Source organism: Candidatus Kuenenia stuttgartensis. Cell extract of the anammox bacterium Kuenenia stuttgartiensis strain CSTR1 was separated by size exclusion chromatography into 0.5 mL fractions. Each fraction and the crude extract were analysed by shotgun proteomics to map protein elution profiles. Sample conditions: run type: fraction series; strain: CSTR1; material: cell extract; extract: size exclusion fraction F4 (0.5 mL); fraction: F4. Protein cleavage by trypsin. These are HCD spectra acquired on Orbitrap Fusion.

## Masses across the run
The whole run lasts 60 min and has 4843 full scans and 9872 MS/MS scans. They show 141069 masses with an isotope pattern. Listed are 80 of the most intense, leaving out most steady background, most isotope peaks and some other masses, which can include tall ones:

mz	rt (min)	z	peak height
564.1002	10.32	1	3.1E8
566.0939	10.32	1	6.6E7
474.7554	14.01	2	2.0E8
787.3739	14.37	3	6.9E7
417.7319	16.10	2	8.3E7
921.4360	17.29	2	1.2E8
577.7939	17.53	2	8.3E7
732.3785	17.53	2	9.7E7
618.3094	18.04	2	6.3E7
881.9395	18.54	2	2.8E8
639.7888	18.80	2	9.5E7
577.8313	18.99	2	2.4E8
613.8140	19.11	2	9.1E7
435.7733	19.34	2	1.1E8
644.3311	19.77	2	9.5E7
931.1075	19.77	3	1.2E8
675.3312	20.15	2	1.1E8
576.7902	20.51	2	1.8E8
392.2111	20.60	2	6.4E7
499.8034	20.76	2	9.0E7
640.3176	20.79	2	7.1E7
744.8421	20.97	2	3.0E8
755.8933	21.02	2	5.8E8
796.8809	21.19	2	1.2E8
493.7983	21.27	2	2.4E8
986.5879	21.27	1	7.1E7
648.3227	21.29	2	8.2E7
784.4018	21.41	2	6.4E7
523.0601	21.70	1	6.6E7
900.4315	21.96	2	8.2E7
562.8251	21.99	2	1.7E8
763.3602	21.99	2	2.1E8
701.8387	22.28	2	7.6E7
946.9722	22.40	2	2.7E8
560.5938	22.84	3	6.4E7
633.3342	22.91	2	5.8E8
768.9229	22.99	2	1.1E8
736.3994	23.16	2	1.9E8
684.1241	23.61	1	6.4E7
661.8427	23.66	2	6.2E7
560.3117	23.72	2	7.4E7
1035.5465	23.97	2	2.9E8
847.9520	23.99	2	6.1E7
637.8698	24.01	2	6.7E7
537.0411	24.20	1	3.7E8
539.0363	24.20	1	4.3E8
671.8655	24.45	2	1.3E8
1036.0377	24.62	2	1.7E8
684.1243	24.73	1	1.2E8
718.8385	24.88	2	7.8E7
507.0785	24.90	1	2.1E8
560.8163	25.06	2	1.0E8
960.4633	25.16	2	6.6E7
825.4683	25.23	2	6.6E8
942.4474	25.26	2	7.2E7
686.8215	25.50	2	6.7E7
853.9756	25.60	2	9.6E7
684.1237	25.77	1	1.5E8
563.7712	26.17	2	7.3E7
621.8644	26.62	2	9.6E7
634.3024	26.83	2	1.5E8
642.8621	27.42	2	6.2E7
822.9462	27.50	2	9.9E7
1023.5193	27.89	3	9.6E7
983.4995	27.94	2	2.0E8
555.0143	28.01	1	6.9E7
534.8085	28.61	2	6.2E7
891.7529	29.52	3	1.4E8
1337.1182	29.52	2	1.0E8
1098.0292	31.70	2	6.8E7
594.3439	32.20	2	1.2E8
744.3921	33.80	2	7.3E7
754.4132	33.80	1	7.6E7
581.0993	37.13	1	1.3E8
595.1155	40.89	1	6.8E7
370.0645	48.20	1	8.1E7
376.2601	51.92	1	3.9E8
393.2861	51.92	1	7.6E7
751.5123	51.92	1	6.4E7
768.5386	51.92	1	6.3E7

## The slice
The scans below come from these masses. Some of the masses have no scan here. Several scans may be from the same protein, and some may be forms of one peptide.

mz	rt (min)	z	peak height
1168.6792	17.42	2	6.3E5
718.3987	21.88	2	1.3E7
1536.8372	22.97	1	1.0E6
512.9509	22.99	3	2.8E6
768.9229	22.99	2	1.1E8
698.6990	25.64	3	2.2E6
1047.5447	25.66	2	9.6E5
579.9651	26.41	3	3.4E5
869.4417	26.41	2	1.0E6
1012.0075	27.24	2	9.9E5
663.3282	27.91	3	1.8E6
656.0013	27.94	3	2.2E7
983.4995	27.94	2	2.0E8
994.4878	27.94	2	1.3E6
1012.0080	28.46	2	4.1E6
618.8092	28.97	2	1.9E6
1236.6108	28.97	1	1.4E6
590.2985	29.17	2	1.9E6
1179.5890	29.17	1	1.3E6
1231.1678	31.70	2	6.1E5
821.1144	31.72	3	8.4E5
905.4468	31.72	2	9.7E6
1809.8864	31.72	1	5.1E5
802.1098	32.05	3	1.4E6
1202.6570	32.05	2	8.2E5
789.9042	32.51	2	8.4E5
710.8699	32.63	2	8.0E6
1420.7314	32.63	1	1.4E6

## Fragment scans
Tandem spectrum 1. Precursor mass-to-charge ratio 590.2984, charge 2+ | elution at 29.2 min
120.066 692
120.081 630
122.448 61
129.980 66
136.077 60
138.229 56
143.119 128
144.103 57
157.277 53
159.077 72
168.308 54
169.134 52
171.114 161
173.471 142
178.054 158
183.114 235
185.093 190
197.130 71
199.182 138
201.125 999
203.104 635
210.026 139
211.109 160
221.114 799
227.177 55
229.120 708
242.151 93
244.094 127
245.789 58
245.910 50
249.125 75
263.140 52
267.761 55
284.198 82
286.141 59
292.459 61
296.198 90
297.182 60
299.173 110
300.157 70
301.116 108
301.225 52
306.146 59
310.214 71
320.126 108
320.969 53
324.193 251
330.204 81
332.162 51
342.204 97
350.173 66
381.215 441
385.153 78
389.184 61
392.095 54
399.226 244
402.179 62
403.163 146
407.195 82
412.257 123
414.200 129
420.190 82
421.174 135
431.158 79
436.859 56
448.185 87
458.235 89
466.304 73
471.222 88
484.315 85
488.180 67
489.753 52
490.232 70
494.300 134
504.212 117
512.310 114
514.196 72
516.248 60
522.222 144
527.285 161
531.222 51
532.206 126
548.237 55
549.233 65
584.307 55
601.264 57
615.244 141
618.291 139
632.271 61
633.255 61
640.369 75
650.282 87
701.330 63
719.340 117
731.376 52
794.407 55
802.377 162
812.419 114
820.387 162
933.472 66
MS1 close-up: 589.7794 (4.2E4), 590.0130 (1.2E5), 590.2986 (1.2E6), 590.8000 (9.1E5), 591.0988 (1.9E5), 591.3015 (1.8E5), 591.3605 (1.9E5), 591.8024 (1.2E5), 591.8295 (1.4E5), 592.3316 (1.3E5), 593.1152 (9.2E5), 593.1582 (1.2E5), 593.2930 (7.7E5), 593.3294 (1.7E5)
Peptide call: EVIGLQDGFTT
P(correct): 99%
Protein: S-layer protein (KsCSTR_09970, A0A6G7GLF5, Kuenenia stuttgartiensis)
Fragment annotation:
120.066,y1
221.114,y2
229.120,b2
342.204,b3
399.226,b4
512.310,b5
640.369,b6
812.419,b8
203.104,y2-H2O
350.173,y3-H2O
407.195,y4-H2O
522.222,y5-H2O
650.282,y6-H2O
820.387,y8-H2O
933.472,y9-H2O
211.109,b2-H2O
324.193,b3-H2O
381.215,b4-H2O
494.300,b5-H2O
794.407,b8-H2O
201.125,a2
484.315,a5
143.119,int. IG-CO
171.114,int. IG
242.151,int. LQ
244.094,int. QD
249.125,int. FT
284.198,int. IGL
299.173,int. GLQ
301.116,int. QDG
306.146,int. GFT
320.126,int. DGF
412.257,int. IGLQ
414.200,int. GLQD
421.174,int. DGFT
448.185,int. QDGF
120.081,imm(F)

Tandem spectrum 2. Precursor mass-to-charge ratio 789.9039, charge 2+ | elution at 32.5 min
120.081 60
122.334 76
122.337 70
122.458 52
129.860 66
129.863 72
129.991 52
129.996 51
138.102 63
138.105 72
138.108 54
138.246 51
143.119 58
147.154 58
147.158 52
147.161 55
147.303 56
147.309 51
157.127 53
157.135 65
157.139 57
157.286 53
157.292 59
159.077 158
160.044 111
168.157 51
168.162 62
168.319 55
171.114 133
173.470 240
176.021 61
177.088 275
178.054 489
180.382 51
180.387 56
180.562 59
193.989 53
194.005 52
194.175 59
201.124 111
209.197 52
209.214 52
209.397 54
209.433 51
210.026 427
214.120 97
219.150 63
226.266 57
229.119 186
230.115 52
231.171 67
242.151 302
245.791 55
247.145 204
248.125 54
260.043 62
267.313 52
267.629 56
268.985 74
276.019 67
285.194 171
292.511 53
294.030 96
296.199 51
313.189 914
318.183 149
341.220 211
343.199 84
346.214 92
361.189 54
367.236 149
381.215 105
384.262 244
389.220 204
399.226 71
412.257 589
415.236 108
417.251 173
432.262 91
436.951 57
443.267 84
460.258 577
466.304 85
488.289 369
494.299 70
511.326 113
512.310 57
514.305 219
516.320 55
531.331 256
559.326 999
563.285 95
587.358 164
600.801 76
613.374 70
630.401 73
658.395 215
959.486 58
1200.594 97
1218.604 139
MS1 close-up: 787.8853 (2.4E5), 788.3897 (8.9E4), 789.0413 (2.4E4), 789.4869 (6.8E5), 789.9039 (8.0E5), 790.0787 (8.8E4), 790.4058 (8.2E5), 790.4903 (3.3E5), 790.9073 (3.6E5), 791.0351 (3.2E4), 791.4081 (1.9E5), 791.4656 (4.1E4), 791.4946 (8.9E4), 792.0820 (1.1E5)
Against scan 1, this peptide measures about 399.21 Da heavier. Recurring here: scan 1's b2, b4 and b5.
Peptide call: EVIGLQDGFTTGLASA
P(correct): 90%
Protein: S-layer protein (KsCSTR_09970, A0A6G7GLF5, Kuenenia stuttgartiensis)
Fragment annotation:
177.088,y2
248.125,y3
229.119,b2
399.226,b4
512.310,b5
959.486,b9
1218.604,b12
159.077,y2-H2O
230.115,y3-H2O
343.199,y4-H2O
381.215,b4-H2O
494.299,b5-H2O
1200.594,b12-H2O
201.124,a2
120.081,imm(F)

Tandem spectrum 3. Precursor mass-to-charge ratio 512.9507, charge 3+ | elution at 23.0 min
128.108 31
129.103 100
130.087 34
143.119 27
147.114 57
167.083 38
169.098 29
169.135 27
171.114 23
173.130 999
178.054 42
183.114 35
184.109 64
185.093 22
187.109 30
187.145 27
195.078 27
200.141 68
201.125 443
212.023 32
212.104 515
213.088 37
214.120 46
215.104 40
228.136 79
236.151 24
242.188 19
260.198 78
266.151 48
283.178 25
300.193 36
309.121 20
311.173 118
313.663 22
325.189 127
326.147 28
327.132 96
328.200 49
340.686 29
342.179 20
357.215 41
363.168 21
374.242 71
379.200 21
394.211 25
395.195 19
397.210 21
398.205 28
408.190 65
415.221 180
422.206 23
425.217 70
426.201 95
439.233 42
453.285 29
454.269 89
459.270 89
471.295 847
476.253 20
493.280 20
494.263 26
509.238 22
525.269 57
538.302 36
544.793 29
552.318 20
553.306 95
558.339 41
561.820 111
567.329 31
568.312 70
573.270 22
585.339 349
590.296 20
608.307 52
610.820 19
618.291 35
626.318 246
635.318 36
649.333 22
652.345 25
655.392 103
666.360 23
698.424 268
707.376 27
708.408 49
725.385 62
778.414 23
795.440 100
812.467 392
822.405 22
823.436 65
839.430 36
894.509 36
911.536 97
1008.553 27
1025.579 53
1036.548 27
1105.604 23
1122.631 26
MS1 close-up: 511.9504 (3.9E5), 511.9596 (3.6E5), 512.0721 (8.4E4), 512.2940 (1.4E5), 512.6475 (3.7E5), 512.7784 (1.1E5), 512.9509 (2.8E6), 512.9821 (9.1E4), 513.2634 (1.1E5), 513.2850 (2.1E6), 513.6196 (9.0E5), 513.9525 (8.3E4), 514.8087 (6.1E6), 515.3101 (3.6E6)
Peptide call: TVVDPNVNLNPNLK
P(correct): 99%
Protein: S-layer protein (KsCSTR_09970, A0A6G7GLF5, Kuenenia stuttgartiensis)
Fragment annotation:
147.114,y1
260.198,y2
374.242,y3
471.295,y4
236.151,y4++
585.339,y5
698.424,y6
812.467,y7
911.536,y8
1025.579,y9
1122.631,y10
561.820,y10++
201.125,b2
300.193,b3
415.221,b4
626.318,b6
725.385,b7
839.430,b8
129.103,y1-H2O
130.087,y1-NH3
242.188,y2-H2O
357.215,y3-NH3
453.285,y4-H2O
454.269,y4-NH3
568.312,y5-NH3
795.440,y7-NH3
894.509,y8-NH3
1008.553,y9-NH3
1105.604,y10-NH3
553.306,y10-NH3++
610.820,y11-NH3++
183.114,b2-H2O
397.210,b4-H2O
494.263,b5-H2O
608.307,b6-H2O
707.376,b7-H2O
822.405,b8-NH3
173.130,a2
184.109,int. PN-CO
185.093,int. DP-CO
187.109,int. VD-CO
200.141,int. NL-CO
212.104,int. PN
213.088,int. DP
214.120,int. NV
215.104,int. VD
228.136,int. NL
311.173,int. PNV
325.189,int. LNP
326.147,int. NPN
327.132,int. DPN
342.179,int. NLN
425.217,int. PNVN
426.201,int. VDPN
439.233,int. NLNP
538.302,int. PNVNL
652.345,int. PNVNLN

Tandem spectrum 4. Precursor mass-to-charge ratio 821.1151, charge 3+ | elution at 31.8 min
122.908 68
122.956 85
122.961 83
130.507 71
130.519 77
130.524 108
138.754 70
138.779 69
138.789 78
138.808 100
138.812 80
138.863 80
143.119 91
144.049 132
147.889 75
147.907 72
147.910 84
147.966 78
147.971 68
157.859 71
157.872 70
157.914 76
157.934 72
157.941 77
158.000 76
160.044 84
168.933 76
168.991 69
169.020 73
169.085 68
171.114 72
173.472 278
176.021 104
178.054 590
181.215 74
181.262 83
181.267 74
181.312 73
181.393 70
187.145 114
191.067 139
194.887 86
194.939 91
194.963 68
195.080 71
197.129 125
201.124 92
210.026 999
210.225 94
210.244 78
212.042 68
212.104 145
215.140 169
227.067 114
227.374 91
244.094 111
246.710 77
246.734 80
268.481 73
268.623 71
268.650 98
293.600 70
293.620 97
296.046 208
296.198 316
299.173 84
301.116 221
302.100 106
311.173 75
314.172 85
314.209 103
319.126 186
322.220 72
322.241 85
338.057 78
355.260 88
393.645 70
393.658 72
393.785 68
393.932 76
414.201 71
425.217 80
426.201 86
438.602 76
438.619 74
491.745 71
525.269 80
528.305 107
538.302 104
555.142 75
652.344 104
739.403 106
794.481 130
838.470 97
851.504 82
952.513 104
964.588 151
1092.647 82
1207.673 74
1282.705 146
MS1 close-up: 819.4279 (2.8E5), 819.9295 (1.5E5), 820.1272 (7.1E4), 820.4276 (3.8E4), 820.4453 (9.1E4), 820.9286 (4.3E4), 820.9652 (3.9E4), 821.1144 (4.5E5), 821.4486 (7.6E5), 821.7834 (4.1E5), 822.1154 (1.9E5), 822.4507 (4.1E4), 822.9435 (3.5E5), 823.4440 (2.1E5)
Peptide call: ITVVDPNVNLNPNLKEVIGLQDG
P(correct): 90%
Protein: S-layer protein (KsCSTR_09970, A0A6G7GLF5, Kuenenia stuttgartiensis)
Fragment annotation:
191.067,y2
319.126,y3
1282.705,y12
215.140,b2
314.209,b3
528.305,b5
739.403,b7
838.470,b8
952.513,b9
301.116,y3-H2O
302.100,y3-NH3
414.201,y4-H2O
197.129,b2-H2O
296.198,b3-H2O
187.145,a2

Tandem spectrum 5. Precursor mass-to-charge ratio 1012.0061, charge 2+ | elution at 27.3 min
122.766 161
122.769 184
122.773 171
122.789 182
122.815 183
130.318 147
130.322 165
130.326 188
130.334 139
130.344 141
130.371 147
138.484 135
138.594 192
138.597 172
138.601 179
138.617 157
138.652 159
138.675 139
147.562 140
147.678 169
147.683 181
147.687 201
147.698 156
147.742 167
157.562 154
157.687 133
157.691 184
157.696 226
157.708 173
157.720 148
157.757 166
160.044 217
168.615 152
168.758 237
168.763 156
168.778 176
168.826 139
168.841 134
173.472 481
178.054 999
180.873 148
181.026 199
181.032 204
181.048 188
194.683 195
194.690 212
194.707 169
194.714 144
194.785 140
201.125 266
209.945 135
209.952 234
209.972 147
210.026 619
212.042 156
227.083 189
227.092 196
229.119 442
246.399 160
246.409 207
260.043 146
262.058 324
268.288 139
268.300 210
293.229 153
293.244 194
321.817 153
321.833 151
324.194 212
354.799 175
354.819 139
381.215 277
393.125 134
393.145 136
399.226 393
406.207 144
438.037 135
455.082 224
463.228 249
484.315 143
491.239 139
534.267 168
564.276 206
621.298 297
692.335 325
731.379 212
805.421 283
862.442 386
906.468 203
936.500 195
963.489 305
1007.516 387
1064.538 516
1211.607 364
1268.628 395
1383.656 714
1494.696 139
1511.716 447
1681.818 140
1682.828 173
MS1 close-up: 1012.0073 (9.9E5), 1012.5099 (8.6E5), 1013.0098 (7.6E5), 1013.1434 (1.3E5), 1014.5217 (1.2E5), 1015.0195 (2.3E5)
Peptide call: not identified

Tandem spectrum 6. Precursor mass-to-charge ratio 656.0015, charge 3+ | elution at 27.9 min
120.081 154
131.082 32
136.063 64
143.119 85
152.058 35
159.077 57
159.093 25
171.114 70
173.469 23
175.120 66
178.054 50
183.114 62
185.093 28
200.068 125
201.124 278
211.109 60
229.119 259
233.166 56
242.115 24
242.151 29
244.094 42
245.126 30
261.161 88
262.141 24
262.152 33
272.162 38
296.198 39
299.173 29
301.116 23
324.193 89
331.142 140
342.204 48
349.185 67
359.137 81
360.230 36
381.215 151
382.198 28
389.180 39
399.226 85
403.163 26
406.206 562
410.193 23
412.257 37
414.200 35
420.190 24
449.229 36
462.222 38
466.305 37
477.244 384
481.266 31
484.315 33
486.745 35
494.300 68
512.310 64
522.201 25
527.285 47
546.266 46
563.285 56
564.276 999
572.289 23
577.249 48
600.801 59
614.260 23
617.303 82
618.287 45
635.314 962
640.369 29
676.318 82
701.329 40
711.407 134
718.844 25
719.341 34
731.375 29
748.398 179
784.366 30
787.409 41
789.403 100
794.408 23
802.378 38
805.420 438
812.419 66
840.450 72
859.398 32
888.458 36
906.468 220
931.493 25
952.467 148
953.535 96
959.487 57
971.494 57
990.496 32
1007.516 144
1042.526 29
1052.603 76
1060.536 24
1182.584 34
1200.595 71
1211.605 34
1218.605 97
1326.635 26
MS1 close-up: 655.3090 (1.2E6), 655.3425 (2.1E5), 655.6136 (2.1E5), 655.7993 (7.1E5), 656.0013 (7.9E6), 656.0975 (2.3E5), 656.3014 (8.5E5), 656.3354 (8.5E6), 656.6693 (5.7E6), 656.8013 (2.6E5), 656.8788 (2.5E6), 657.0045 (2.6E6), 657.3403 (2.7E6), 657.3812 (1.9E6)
Against scan 2, this peptide measures about 387.19 Da heavier. Shared peaks include that scan's b2, b4, b5, b9 and b12. Moved by the same mass: scan 2's y2 to 564.276 (y6 here), y3 to 635.314 (y7 here).
Peptide call: EVIGLQDGFTTGLASAGSSR
P(correct): 99%
Protein: S-layer protein (KsCSTR_09970, A0A6G7GLF5, Kuenenia stuttgartiensis)
Fragment annotation:
175.120,y1
262.152,y2
349.185,y3
406.206,y4
477.244,y5
564.276,y6
635.314,y7
748.398,y8
805.420,y9
906.468,y10
1007.516,y11
1211.605,y13
1326.635,y14
229.119,b2
342.204,b3
399.226,b4
512.310,b5
640.369,b6
812.419,b8
959.487,b9
1060.536,b10
1218.605,b12
245.126,y2-NH3
389.180,y4-NH3
546.266,y6-H2O
617.303,y7-H2O
618.287,y7-NH3
731.375,y8-NH3
787.409,y9-H2O
888.458,y10-H2O
990.496,y11-NH3
718.844,y15-H2O++
719.341,y15-NH3++
211.109,b2-H2O
324.193,b3-H2O
381.215,b4-H2O
494.300,b5-H2O
794.408,b8-H2O
1042.526,b10-H2O
1200.595,b12-H2O
201.124,a2
484.315,a5
931.493,a9
131.082,int. TG-CO
143.119,int. IG-CO
159.077,int. TG
171.114,int. IG
242.151,int. LQ
244.094,int. QD
272.162,int. TGL
299.173,int. GLQ
301.116,int. QDG
412.257,int. IGLQ
414.200,int. GLQD
120.081,imm(F)

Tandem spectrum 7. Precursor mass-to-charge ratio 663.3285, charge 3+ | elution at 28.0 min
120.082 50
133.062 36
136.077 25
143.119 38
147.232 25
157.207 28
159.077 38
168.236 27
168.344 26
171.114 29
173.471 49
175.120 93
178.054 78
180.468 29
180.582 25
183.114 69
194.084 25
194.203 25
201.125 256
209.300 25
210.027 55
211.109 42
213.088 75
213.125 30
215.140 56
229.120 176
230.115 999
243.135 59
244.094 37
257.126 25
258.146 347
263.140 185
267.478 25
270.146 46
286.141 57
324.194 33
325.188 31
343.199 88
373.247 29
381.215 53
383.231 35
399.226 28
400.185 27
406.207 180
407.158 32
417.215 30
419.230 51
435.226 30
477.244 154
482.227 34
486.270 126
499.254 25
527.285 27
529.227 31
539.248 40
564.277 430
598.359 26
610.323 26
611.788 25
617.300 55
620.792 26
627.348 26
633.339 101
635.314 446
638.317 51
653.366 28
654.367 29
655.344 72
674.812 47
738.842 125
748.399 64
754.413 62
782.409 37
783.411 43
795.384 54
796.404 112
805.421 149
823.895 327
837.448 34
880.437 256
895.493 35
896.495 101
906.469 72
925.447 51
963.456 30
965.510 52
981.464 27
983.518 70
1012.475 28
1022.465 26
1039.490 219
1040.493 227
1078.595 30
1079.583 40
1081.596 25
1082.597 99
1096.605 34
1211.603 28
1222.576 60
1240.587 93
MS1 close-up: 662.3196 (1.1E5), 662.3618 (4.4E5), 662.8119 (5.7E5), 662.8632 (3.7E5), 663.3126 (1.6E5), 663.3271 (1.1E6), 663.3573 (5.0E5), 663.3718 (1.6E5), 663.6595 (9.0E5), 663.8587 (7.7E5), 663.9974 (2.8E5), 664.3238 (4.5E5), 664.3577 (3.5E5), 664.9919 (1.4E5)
Relative to scan 6, the neutral mass is about 21.98 Da heavier. Recurring here: that scan's y4, y5, y6, y7, y8, y9, y10 and y13. Shifted by that mass: scan 6's b9 to 981.464, b12 to 1240.587.
Peptide call: EVIGLQDGFTTGLASAGSSR with a sodium ion in place of a proton (+21.982 Da); the site is not settled
P(correct): 90%
Protein: S-layer protein (KsCSTR_09970, A0A6G7GLF5, Kuenenia stuttgartiensis)
Fragment annotation:
175.120,y1
406.207,y4
477.244,y5
564.277,y6
635.314,y7
748.399,y8
805.421,y9
906.469,y10
1211.603,y13
674.812,y14++
738.842,y15++
795.384,y16++
823.895,y17++
880.437,y18++
229.120,b2
399.226,b4
981.464,b9
1240.587,b12
617.300,y7-H2O
211.109,b2-H2O
324.194,b3-H2O
381.215,b4-H2O
963.456,b9-H2O
1222.576,b12-H2O
201.125,a2
143.119,int. IG-CO
159.077,int. TG
171.114,int. IG
230.115,int. ASA
343.199,int. TGLA
120.082,imm(F)

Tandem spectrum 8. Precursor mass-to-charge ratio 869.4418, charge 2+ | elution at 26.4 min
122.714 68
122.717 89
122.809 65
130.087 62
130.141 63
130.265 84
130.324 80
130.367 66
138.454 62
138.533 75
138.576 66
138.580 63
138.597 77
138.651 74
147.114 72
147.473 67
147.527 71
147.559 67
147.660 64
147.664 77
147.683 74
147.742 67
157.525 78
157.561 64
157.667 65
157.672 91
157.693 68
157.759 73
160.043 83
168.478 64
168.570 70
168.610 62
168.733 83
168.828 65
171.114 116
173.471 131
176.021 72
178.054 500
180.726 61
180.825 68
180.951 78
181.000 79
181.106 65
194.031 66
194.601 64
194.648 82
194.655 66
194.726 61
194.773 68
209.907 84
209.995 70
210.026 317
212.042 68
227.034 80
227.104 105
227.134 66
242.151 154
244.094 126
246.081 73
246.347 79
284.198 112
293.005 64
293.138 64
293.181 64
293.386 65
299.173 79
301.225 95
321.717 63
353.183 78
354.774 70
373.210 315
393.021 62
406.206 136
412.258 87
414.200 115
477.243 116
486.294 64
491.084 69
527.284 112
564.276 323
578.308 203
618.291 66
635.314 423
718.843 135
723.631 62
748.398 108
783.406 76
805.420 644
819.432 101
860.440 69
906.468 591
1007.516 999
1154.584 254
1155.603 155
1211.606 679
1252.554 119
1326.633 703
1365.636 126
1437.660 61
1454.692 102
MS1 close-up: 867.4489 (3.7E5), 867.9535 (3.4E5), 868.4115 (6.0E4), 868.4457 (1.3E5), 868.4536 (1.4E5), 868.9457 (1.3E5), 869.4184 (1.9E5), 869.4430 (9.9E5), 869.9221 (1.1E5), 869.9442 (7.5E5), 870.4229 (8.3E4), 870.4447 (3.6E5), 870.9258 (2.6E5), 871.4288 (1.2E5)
Against scan 6, the neutral mass is about 228.11 Da lighter. Shared peaks include that scan's y6, y7, y8, y9, y10, y11, y13 and y14. Shifted by that mass: that scan's b4 to 171.114 (b2 here), b5 to 284.198 (b3 here), b6 to 412.258 (b4 here).
Peptide call: IGLQDGFTTGLASAGSSR
P(correct): 99%
Protein: S-layer protein (KsCSTR_09970, A0A6G7GLF5, Kuenenia stuttgartiensis)
Fragment annotation:
406.206,y4
477.243,y5
564.276,y6
635.314,y7
748.398,y8
805.420,y9
906.468,y10
1007.516,y11
1154.584,y12
1211.606,y13
1326.633,y14
1454.692,y15
171.114,b2
284.198,b3
412.258,b4
527.284,b5
618.291,y7-NH3
1437.660,y15-NH3
718.843,y15-H2O++
860.440,prec-H2O++
242.151,int. LQ
244.094,int. QD
299.173,int. GLQ
373.210,int. TTGL
414.200,int. GLQD

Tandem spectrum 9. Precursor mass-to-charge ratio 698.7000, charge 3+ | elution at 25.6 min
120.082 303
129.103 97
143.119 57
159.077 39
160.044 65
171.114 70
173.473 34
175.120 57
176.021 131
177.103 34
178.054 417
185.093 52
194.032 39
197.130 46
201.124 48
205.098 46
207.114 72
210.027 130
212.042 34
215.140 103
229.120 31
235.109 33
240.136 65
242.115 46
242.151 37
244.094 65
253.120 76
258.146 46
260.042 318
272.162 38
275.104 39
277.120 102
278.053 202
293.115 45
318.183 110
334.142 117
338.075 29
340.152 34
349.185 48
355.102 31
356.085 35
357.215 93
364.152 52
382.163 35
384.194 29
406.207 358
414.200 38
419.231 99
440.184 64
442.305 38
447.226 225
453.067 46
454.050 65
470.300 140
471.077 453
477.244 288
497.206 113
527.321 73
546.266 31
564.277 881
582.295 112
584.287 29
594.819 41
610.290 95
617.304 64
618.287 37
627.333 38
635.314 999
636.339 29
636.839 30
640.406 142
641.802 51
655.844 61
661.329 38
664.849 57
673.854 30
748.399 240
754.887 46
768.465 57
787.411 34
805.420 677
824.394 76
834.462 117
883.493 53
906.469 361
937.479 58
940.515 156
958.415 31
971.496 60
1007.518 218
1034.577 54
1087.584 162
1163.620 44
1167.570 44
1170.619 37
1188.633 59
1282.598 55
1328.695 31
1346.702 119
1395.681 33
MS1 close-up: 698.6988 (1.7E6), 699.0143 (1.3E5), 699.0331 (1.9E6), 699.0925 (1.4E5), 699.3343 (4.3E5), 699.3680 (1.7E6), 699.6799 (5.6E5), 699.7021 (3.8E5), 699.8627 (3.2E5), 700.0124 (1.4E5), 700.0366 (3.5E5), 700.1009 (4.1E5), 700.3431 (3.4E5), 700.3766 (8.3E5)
Compared with scan 6, the neutral mass is about 128.10 Da heavier. Shared peaks include scan 6's y4, y5, y6, y7, y8, y9, y10 and y11. Moved by the same mass: that scan's b2 to 357.215 (b3 here), b3 to 470.300 (b4 here), b4 to 527.321 (b5 here), b5 to 640.406 (b6 here), b6 to 768.465 (b7 here).
Peptide call: KEVIGLQDGFTTGLASAGSSR
P(correct): 99%
Protein: S-layer protein (KsCSTR_09970, A0A6G7GLF5, Kuenenia stuttgartiensis)
Fragment annotation:
175.120,y1
349.185,y3
406.207,y4
477.244,y5
564.277,y6
635.314,y7
748.399,y8
805.420,y9
906.469,y10
1007.518,y11
258.146,b2
357.215,b3
470.300,b4
527.321,b5
640.406,b6
768.465,b7
883.493,b8
940.515,b9
1087.584,b10
1188.633,b11
594.819,b11++
1346.702,b13
673.854,b13++
546.266,y6-H2O
617.304,y7-H2O
618.287,y7-NH3
787.411,y9-H2O
240.136,b2-H2O
1170.619,b11-H2O
636.339,b12-H2O++
1328.695,b13-H2O
664.849,b13-H2O++
442.305,a4
143.119,int. IG-CO
159.077,int. TG
171.114,int. IG
177.103,int. GF-CO
201.124,int. EV-CO
205.098,int. GF
229.120,int. EV
242.151,int. LQ
244.094,int. QD
272.162,int. TGL
414.200,int. GLQD
120.082,imm(F)
636.839,b12-H2O++ isotope

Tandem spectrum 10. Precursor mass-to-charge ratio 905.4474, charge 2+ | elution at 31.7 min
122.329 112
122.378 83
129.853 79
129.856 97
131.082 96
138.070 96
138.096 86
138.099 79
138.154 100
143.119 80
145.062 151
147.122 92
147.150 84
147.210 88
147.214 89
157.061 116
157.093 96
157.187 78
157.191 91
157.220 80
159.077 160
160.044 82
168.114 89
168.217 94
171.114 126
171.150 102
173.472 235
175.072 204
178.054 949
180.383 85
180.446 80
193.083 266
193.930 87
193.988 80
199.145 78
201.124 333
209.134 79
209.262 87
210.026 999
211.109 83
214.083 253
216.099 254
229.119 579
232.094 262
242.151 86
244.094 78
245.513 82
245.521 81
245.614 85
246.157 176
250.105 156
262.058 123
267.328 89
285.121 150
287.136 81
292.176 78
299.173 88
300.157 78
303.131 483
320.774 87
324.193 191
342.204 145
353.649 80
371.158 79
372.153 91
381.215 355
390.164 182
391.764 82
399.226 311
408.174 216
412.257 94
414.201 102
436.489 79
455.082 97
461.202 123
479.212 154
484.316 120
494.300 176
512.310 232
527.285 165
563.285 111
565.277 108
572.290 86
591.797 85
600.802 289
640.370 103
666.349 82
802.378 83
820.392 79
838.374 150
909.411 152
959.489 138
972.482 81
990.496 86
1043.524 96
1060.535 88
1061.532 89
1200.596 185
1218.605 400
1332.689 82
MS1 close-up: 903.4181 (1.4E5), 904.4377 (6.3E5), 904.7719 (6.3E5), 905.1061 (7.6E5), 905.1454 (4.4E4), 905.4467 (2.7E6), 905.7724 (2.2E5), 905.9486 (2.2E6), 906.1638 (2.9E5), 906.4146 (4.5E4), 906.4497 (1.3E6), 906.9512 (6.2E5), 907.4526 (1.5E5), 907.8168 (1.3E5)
Against scan 6, this peptide measures about 156.10 Da lighter. Shared peaks include scan 6's b2, b3, b4, b5, b6, b9, b10 and b12. Moved by the same mass: that scan's y3 to 193.083 (y2 here), y4 to 250.105 (y3 here), y6 to 408.174 (y5 here), y7 to 479.212 (y6 here).
Peptide call: EVIGLQDGFTTGLASAGSS
P(correct): 99%
Protein: S-layer protein (KsCSTR_09970, A0A6G7GLF5, Kuenenia stuttgartiensis)
Fragment annotation:
193.083,y2
250.105,y3
408.174,y5
479.212,y6
229.119,b2
342.204,b3
399.226,b4
512.310,b5
640.370,b6
959.489,b9
1060.535,b10
1218.605,b12
175.072,y2-H2O
232.094,y3-H2O
303.131,y4-H2O
390.164,y5-H2O
461.202,y6-H2O
211.109,b2-H2O
324.193,b3-H2O
381.215,b4-H2O
494.300,b5-H2O
1200.596,b12-H2O
201.124,a2
484.316,a5
216.099,int. SAG
242.151,int. GLA
287.136,int. ASAG
299.173,int. GLQ
412.257,int. IGLQ
414.201,int. GLQD
1061.532,b10 isotope

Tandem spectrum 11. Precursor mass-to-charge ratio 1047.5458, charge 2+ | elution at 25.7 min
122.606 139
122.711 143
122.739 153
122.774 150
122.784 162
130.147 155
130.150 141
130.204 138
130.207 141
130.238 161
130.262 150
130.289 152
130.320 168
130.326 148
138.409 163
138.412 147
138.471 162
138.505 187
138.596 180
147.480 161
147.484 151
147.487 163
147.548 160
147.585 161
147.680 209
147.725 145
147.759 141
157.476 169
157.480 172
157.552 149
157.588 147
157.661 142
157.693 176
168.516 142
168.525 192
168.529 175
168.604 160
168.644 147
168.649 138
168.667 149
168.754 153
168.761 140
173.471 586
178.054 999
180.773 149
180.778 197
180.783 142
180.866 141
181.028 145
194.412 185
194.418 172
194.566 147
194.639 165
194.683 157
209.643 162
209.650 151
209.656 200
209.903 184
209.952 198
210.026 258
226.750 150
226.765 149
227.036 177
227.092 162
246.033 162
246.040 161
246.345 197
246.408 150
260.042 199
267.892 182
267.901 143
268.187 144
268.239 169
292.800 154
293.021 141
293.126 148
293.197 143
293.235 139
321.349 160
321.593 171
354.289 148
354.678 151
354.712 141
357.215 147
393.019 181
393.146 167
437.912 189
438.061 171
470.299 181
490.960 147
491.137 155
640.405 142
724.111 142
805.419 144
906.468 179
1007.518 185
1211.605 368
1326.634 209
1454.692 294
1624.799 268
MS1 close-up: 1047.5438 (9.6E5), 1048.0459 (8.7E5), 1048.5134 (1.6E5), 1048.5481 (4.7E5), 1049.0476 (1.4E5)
Same neutral mass as scan 9, at another charge and at about the same time. Shared peaks include that scan's b3, b4, b6, y9, y10 and y11.
Peptide call: KEVIGLQDGFTTGLASAGSSR
P(correct): 90%
Protein: S-layer protein (KsCSTR_09970, A0A6G7GLF5, Kuenenia stuttgartiensis)
Fragment annotation:
805.419,y9
906.468,y10
1007.518,y11
1211.605,y13
1326.634,y14
1454.692,y15
1624.799,y17
357.215,b3
470.299,b4
640.405,b6

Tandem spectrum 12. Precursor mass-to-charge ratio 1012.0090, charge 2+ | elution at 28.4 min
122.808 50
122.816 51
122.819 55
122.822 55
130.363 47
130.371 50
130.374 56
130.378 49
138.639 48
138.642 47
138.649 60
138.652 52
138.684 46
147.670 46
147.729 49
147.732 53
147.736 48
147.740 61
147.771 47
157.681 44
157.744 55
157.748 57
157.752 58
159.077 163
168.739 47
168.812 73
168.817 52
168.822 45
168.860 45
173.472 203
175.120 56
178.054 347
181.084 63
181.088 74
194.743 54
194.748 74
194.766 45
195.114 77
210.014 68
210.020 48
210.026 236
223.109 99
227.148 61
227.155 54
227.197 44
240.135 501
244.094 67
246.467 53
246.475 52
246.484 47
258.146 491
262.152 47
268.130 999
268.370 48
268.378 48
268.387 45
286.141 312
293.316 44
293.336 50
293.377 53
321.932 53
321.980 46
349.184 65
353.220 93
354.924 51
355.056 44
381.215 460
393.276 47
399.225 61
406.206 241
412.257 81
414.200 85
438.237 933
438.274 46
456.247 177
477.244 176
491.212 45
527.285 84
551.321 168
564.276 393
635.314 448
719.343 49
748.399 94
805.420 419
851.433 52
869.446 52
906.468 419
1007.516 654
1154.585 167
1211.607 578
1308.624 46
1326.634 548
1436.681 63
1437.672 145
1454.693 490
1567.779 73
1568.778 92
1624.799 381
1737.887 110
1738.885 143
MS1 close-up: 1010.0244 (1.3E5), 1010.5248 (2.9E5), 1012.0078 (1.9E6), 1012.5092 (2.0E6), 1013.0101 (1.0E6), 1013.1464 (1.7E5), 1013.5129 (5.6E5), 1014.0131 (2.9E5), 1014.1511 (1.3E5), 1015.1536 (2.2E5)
Peptide call: E[Carbamidomethyl]VIGLQDGFTTGLASAGSSR
P(correct): 30%
Also possible: [Carbamidomethyl]-EVIGLQDGFTTGLASAGSSR (10%)
These differ only in where the modification sits.
Protein: S-layer protein (KsCSTR_09970, A0A6G7GLF5, Kuenenia stuttgartiensis), if the peptide is right
Fragment annotation under the best match:
175.120,y1
262.152,y2
349.184,y3
406.206,y4
477.244,y5
564.276,y6
635.314,y7
748.399,y8
805.420,y9
906.468,y10
1007.516,y11
1154.585,y12
1211.607,y13
1326.634,y14
1454.693,y15
1567.779,y16
1624.799,y17
1737.887,y18
286.141,b2
399.225,b3
456.247,b4
869.446,b8
1308.624,y14-H2O
1436.681,y15-H2O
1437.672,y15-NH3
719.343,y15-NH3++
268.130,b2-H2O
381.215,b3-H2O
438.237,b4-H2O
551.321,b5-H2O
851.433,b8-H2O
159.077,a1
258.146,a2
244.094,int. QD
412.257,int. IGLQ
414.200,int. GLQD
1568.778,y16 isotope
1738.885,y18 isotope

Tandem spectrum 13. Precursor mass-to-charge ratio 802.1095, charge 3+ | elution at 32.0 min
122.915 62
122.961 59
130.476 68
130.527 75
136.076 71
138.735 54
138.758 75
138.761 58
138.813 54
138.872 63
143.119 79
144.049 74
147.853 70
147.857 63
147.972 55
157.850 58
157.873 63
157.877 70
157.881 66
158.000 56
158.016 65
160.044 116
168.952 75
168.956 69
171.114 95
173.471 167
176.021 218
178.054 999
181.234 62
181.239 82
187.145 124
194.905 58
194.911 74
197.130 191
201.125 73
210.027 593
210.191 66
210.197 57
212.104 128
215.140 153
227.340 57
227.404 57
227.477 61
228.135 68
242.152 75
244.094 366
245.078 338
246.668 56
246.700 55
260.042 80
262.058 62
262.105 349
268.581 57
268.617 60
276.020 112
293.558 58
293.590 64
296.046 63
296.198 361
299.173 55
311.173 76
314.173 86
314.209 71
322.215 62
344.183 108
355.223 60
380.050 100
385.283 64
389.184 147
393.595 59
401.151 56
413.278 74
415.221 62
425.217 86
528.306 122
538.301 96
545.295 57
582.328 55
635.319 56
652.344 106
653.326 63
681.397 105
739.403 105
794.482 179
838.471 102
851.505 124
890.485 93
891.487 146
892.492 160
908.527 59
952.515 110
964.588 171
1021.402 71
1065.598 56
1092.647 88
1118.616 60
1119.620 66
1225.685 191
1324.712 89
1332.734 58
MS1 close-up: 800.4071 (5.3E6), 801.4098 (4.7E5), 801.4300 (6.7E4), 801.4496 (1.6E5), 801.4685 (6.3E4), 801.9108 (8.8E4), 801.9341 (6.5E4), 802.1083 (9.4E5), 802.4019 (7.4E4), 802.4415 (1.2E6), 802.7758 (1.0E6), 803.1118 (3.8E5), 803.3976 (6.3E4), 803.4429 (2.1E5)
Compared with scan 4, the neutral mass is about 57.02 Da lighter. Shared peaks include scan 4's b2, b3, b5, b7, b8 and b9. Moved by the same mass: scan 4's y3 to 262.105 (y2 here), y12 to 1225.685 (y11 here).
Peptide call: ITVVDPNVNLNPNLKEVIGLQD
P(correct): 99%
Protein: S-layer protein (KsCSTR_09970, A0A6G7GLF5, Kuenenia stuttgartiensis)
Fragment annotation:
262.105,y2
545.295,y5
1225.685,y11
890.485,y16++
215.140,b2
314.209,b3
413.278,b4
528.306,b5
739.403,b7
838.471,b8
952.515,b9
1065.598,b10
244.094,y2-H2O
245.078,y2-NH3
197.130,b2-H2O
296.198,b3-H2O
187.145,a2
385.283,a4
299.173,int. GLQ
311.173,int. PNV
314.173,int. VVD
415.221,int. TVVD
425.217,int. PNVN
538.301,int. PNVNL
582.328,int. PNLKE
652.344,int. PNVNLN
681.397,int. PNLKEV

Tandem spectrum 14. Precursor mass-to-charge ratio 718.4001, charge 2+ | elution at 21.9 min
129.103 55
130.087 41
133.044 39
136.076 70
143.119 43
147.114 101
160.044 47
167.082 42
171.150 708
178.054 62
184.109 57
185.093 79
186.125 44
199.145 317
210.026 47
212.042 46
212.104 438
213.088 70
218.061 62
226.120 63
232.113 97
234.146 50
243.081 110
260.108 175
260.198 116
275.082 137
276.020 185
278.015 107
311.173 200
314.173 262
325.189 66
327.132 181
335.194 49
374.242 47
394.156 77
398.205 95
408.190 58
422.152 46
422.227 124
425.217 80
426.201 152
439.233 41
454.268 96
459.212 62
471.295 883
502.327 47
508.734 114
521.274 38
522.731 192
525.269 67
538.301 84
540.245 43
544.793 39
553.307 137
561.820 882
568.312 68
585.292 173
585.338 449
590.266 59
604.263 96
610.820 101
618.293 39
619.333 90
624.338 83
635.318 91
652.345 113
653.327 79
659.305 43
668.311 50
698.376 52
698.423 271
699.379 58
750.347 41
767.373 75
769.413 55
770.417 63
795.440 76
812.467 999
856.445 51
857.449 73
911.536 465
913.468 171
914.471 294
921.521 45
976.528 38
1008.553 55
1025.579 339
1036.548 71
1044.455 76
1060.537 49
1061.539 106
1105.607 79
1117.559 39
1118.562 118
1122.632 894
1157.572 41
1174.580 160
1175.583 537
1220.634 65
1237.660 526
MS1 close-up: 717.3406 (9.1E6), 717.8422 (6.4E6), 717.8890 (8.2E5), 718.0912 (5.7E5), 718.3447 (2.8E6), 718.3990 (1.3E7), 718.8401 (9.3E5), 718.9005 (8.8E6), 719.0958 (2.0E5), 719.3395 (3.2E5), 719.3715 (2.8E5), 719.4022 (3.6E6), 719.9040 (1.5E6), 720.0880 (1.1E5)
Compared with scan 3, the neutral mass is about 101.04 Da lighter. Shared peaks include scan 3's y4, y5, y6, y7, y8, y9, y10 and y10++. Shifted by that mass: scan 3's b3 to 199.145 (b2 here), b4 to 314.173 (b3 here), b6 to 525.269 (b5 here), b7 to 624.338 (b6 here).
Peptide call: VVDPNVNLNPNLK
P(correct): 99%
Protein: S-layer protein (KsCSTR_09970, A0A6G7GLF5, Kuenenia stuttgartiensis)
Fragment annotation:
147.114,y1
260.198,y2
374.242,y3
471.295,y4
585.338,y5
698.423,y6
812.467,y7
911.536,y8
1025.579,y9
1122.632,y10
561.820,y10++
1237.660,y11
619.333,y11++
199.145,b2
314.173,b3
525.269,b5
624.338,b6
129.103,y1-H2O
130.087,y1-NH3
454.268,y4-NH3
568.312,y5-NH3
795.440,y7-NH3
1008.553,y9-NH3
1105.607,y10-NH3
553.307,y10-NH3++
1220.634,y11-NH3
610.820,y11-NH3++
171.150,a2
184.109,int. PN-CO
185.093,int. DP-CO
212.104,int. PN
213.088,int. DP
311.173,int. PNV
325.189,int. LNP
327.132,int. DPN
425.217,int. PNVN
426.201,int. VDPN
439.233,int. NLNP
538.301,int. PNVNL
652.345,int. PNVNLN

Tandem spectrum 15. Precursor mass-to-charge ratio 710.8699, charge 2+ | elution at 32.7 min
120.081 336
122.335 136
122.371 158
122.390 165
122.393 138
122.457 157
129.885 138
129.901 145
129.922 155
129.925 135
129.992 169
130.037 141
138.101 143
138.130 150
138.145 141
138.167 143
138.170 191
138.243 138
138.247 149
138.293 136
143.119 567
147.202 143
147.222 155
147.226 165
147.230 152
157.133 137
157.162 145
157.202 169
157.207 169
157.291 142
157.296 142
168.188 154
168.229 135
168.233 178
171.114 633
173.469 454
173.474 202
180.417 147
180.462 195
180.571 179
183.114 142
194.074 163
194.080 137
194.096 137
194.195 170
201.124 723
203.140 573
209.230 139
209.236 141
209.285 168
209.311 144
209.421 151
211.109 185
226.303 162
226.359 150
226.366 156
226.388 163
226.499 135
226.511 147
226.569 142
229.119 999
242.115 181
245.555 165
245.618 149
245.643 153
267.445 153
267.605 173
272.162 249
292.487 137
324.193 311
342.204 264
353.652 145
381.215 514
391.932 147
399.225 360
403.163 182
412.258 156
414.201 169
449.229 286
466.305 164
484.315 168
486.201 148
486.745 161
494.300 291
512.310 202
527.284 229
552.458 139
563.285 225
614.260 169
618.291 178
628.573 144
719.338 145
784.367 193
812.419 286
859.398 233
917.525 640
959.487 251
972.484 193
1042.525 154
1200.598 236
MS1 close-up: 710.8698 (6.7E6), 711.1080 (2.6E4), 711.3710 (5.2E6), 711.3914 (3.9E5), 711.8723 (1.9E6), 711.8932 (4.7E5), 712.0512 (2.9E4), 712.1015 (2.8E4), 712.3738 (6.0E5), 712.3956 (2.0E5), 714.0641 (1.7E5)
Compared with scan 2, this peptide measures about 158.07 Da lighter. The peaks in common include scan 2's b2, b4, b5 and b9.
Peptide call: EVIGLQDGFTTGLA
P(correct): 99%
Protein: S-layer protein (KsCSTR_09970, A0A6G7GLF5, Kuenenia stuttgartiensis)
Fragment annotation:
203.140,y2
229.119,b2
342.204,b3
399.225,b4
512.310,b5
812.419,b8
959.487,b9
211.109,b2-H2O
324.193,b3-H2O
381.215,b4-H2O
494.300,b5-H2O
1042.525,b10-H2O
1200.598,b12-H2O
201.124,a2
484.315,a5
272.162,int. TGL
412.258,int. IGLQ
414.201,int. GLQD
120.081,imm(F)

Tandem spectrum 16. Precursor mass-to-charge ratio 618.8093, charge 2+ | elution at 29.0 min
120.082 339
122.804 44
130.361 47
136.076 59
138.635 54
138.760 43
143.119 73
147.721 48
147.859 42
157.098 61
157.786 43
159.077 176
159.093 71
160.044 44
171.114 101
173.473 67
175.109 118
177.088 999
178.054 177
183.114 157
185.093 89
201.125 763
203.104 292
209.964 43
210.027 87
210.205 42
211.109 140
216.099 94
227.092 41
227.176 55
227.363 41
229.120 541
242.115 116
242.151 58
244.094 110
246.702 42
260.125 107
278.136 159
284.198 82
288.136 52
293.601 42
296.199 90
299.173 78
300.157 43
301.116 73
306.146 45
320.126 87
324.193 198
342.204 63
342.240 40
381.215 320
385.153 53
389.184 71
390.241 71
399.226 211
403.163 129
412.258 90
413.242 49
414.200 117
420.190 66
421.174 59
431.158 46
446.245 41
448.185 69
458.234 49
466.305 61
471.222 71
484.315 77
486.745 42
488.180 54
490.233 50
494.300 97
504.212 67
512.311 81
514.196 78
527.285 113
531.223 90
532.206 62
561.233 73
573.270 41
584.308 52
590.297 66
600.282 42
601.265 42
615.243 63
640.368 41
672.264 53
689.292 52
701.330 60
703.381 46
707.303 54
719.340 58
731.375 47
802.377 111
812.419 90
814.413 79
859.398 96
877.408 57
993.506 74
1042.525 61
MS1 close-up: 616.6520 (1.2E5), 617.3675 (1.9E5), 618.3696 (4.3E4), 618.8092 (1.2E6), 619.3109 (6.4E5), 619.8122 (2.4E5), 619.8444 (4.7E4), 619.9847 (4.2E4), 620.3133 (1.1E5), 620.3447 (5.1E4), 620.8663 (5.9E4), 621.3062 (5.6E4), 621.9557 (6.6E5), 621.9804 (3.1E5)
Relative to scan 1, this peptide measures about 57.02 Da heavier. The peaks in common include that scan's b2, b3, b4, b5, b6 and b8. Moved by the same mass: scan 1's y1 to 177.088 (y2 here), y2 to 278.136 (y3 here).
Peptide call: EVIGLQDGFTTG
P(correct): 99%
Protein: S-layer protein (KsCSTR_09970, A0A6G7GLF5, Kuenenia stuttgartiensis)
Fragment annotation:
177.088,y2
278.136,y3
229.120,b2
342.204,b3
399.226,b4
512.311,b5
640.368,b6
812.419,b8
159.077,y2-H2O
260.125,y3-H2O
707.303,y7-H2O
877.408,y9-H2O
211.109,b2-H2O
324.193,b3-H2O
381.215,b4-H2O
494.300,b5-H2O
1042.525,b10-H2O
201.125,a2
484.315,a5
143.119,int. IG-CO
171.114,int. IG
175.109,int. TT-CO
185.093,int. TT-H2O
203.104,int. TT
216.099,int. QD-CO
242.151,int. LQ
244.094,int. QD
284.198,int. IGL
288.136,int. GFT-H2O
299.173,int. GLQ
301.116,int. QDG
306.146,int. GFT
320.126,int. DGF
412.258,int. IGLQ
414.200,int. GLQD
421.174,int. DGFT
448.185,int. QDGF
120.082,imm(F)

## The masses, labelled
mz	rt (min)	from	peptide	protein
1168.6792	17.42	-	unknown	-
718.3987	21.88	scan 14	VVDPNVNLNPNLK	S-layer protein (A0A6G7GLF5)
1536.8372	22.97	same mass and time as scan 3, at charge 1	TVVDPNVNLNPNLK	S-layer protein (A0A6G7GLF5)
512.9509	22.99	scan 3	TVVDPNVNLNPNLK	S-layer protein (A0A6G7GLF5)
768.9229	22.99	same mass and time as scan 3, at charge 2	TVVDPNVNLNPNLK	S-layer protein (A0A6G7GLF5)
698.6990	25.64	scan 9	KEVIGLQDGFTTGLASAGSSR	S-layer protein (A0A6G7GLF5)
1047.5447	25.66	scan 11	KEVIGLQDGFTTGLASAGSSR	S-layer protein (A0A6G7GLF5)
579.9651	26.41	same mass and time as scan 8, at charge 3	IGLQDGFTTGLASAGSSR	S-layer protein (A0A6G7GLF5)
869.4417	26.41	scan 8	IGLQDGFTTGLASAGSSR	S-layer protein (A0A6G7GLF5)
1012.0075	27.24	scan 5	unknown	-
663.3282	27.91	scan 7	EVIGLQDGFTTGLASAGSSR with a sodium ion in place of a proton (+21.982 Da); the site is not settled	S-layer protein (A0A6G7GLF5)
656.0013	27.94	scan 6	EVIGLQDGFTTGLASAGSSR	S-layer protein (A0A6G7GLF5)
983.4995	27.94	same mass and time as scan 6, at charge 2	EVIGLQDGFTTGLASAGSSR	S-layer protein (A0A6G7GLF5)
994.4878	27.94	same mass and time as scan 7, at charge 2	EVIGLQDGFTTGLASAGSSR and a sodium ion in place of a proton (+21.982 Da), position not fixed by the fragments	S-layer protein (A0A6G7GLF5)
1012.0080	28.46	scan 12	E[Carbamidomethyl]VIGLQDGFTTGLASAGSSR (only a guess)	S-layer protein (A0A6G7GLF5), if the peptide is right
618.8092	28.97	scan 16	EVIGLQDGFTTG	S-layer protein (A0A6G7GLF5)
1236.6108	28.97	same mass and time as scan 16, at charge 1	EVIGLQDGFTTG	S-layer protein (A0A6G7GLF5)
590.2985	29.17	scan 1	EVIGLQDGFTT	S-layer protein (A0A6G7GLF5)
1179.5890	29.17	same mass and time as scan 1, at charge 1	EVIGLQDGFTT	S-layer protein (A0A6G7GLF5)
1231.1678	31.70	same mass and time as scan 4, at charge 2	ITVVDPNVNLNPNLKEVIGLQDG	S-layer protein (A0A6G7GLF5)
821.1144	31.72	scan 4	ITVVDPNVNLNPNLKEVIGLQDG	S-layer protein (A0A6G7GLF5)
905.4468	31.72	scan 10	EVIGLQDGFTTGLASAGSS	S-layer protein (A0A6G7GLF5)
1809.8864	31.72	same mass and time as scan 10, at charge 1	EVIGLQDGFTTGLASAGSS	S-layer protein (A0A6G7GLF5)
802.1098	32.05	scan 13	ITVVDPNVNLNPNLKEVIGLQD	S-layer protein (A0A6G7GLF5)
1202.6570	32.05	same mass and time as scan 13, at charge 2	ITVVDPNVNLNPNLKEVIGLQD	S-layer protein (A0A6G7GLF5)
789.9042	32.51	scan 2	EVIGLQDGFTTGLASA	S-layer protein (A0A6G7GLF5)
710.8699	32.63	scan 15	EVIGLQDGFTTGLA	S-layer protein (A0A6G7GLF5)
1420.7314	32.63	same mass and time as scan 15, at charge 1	EVIGLQDGFTTGLA	S-layer protein (A0A6G7GLF5)

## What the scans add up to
- Scans 1, 2, 3, 4, 6, 7, 8, 9, 10, 11, 13, 14, 15 and 16: 12 peptides of S-layer protein (KsCSTR_09970, A0A6G7GLF5, Kuenenia stuttgartiensis). These scans cover residues 219-253 of its 1563 residues. Scan 12 may belong here too.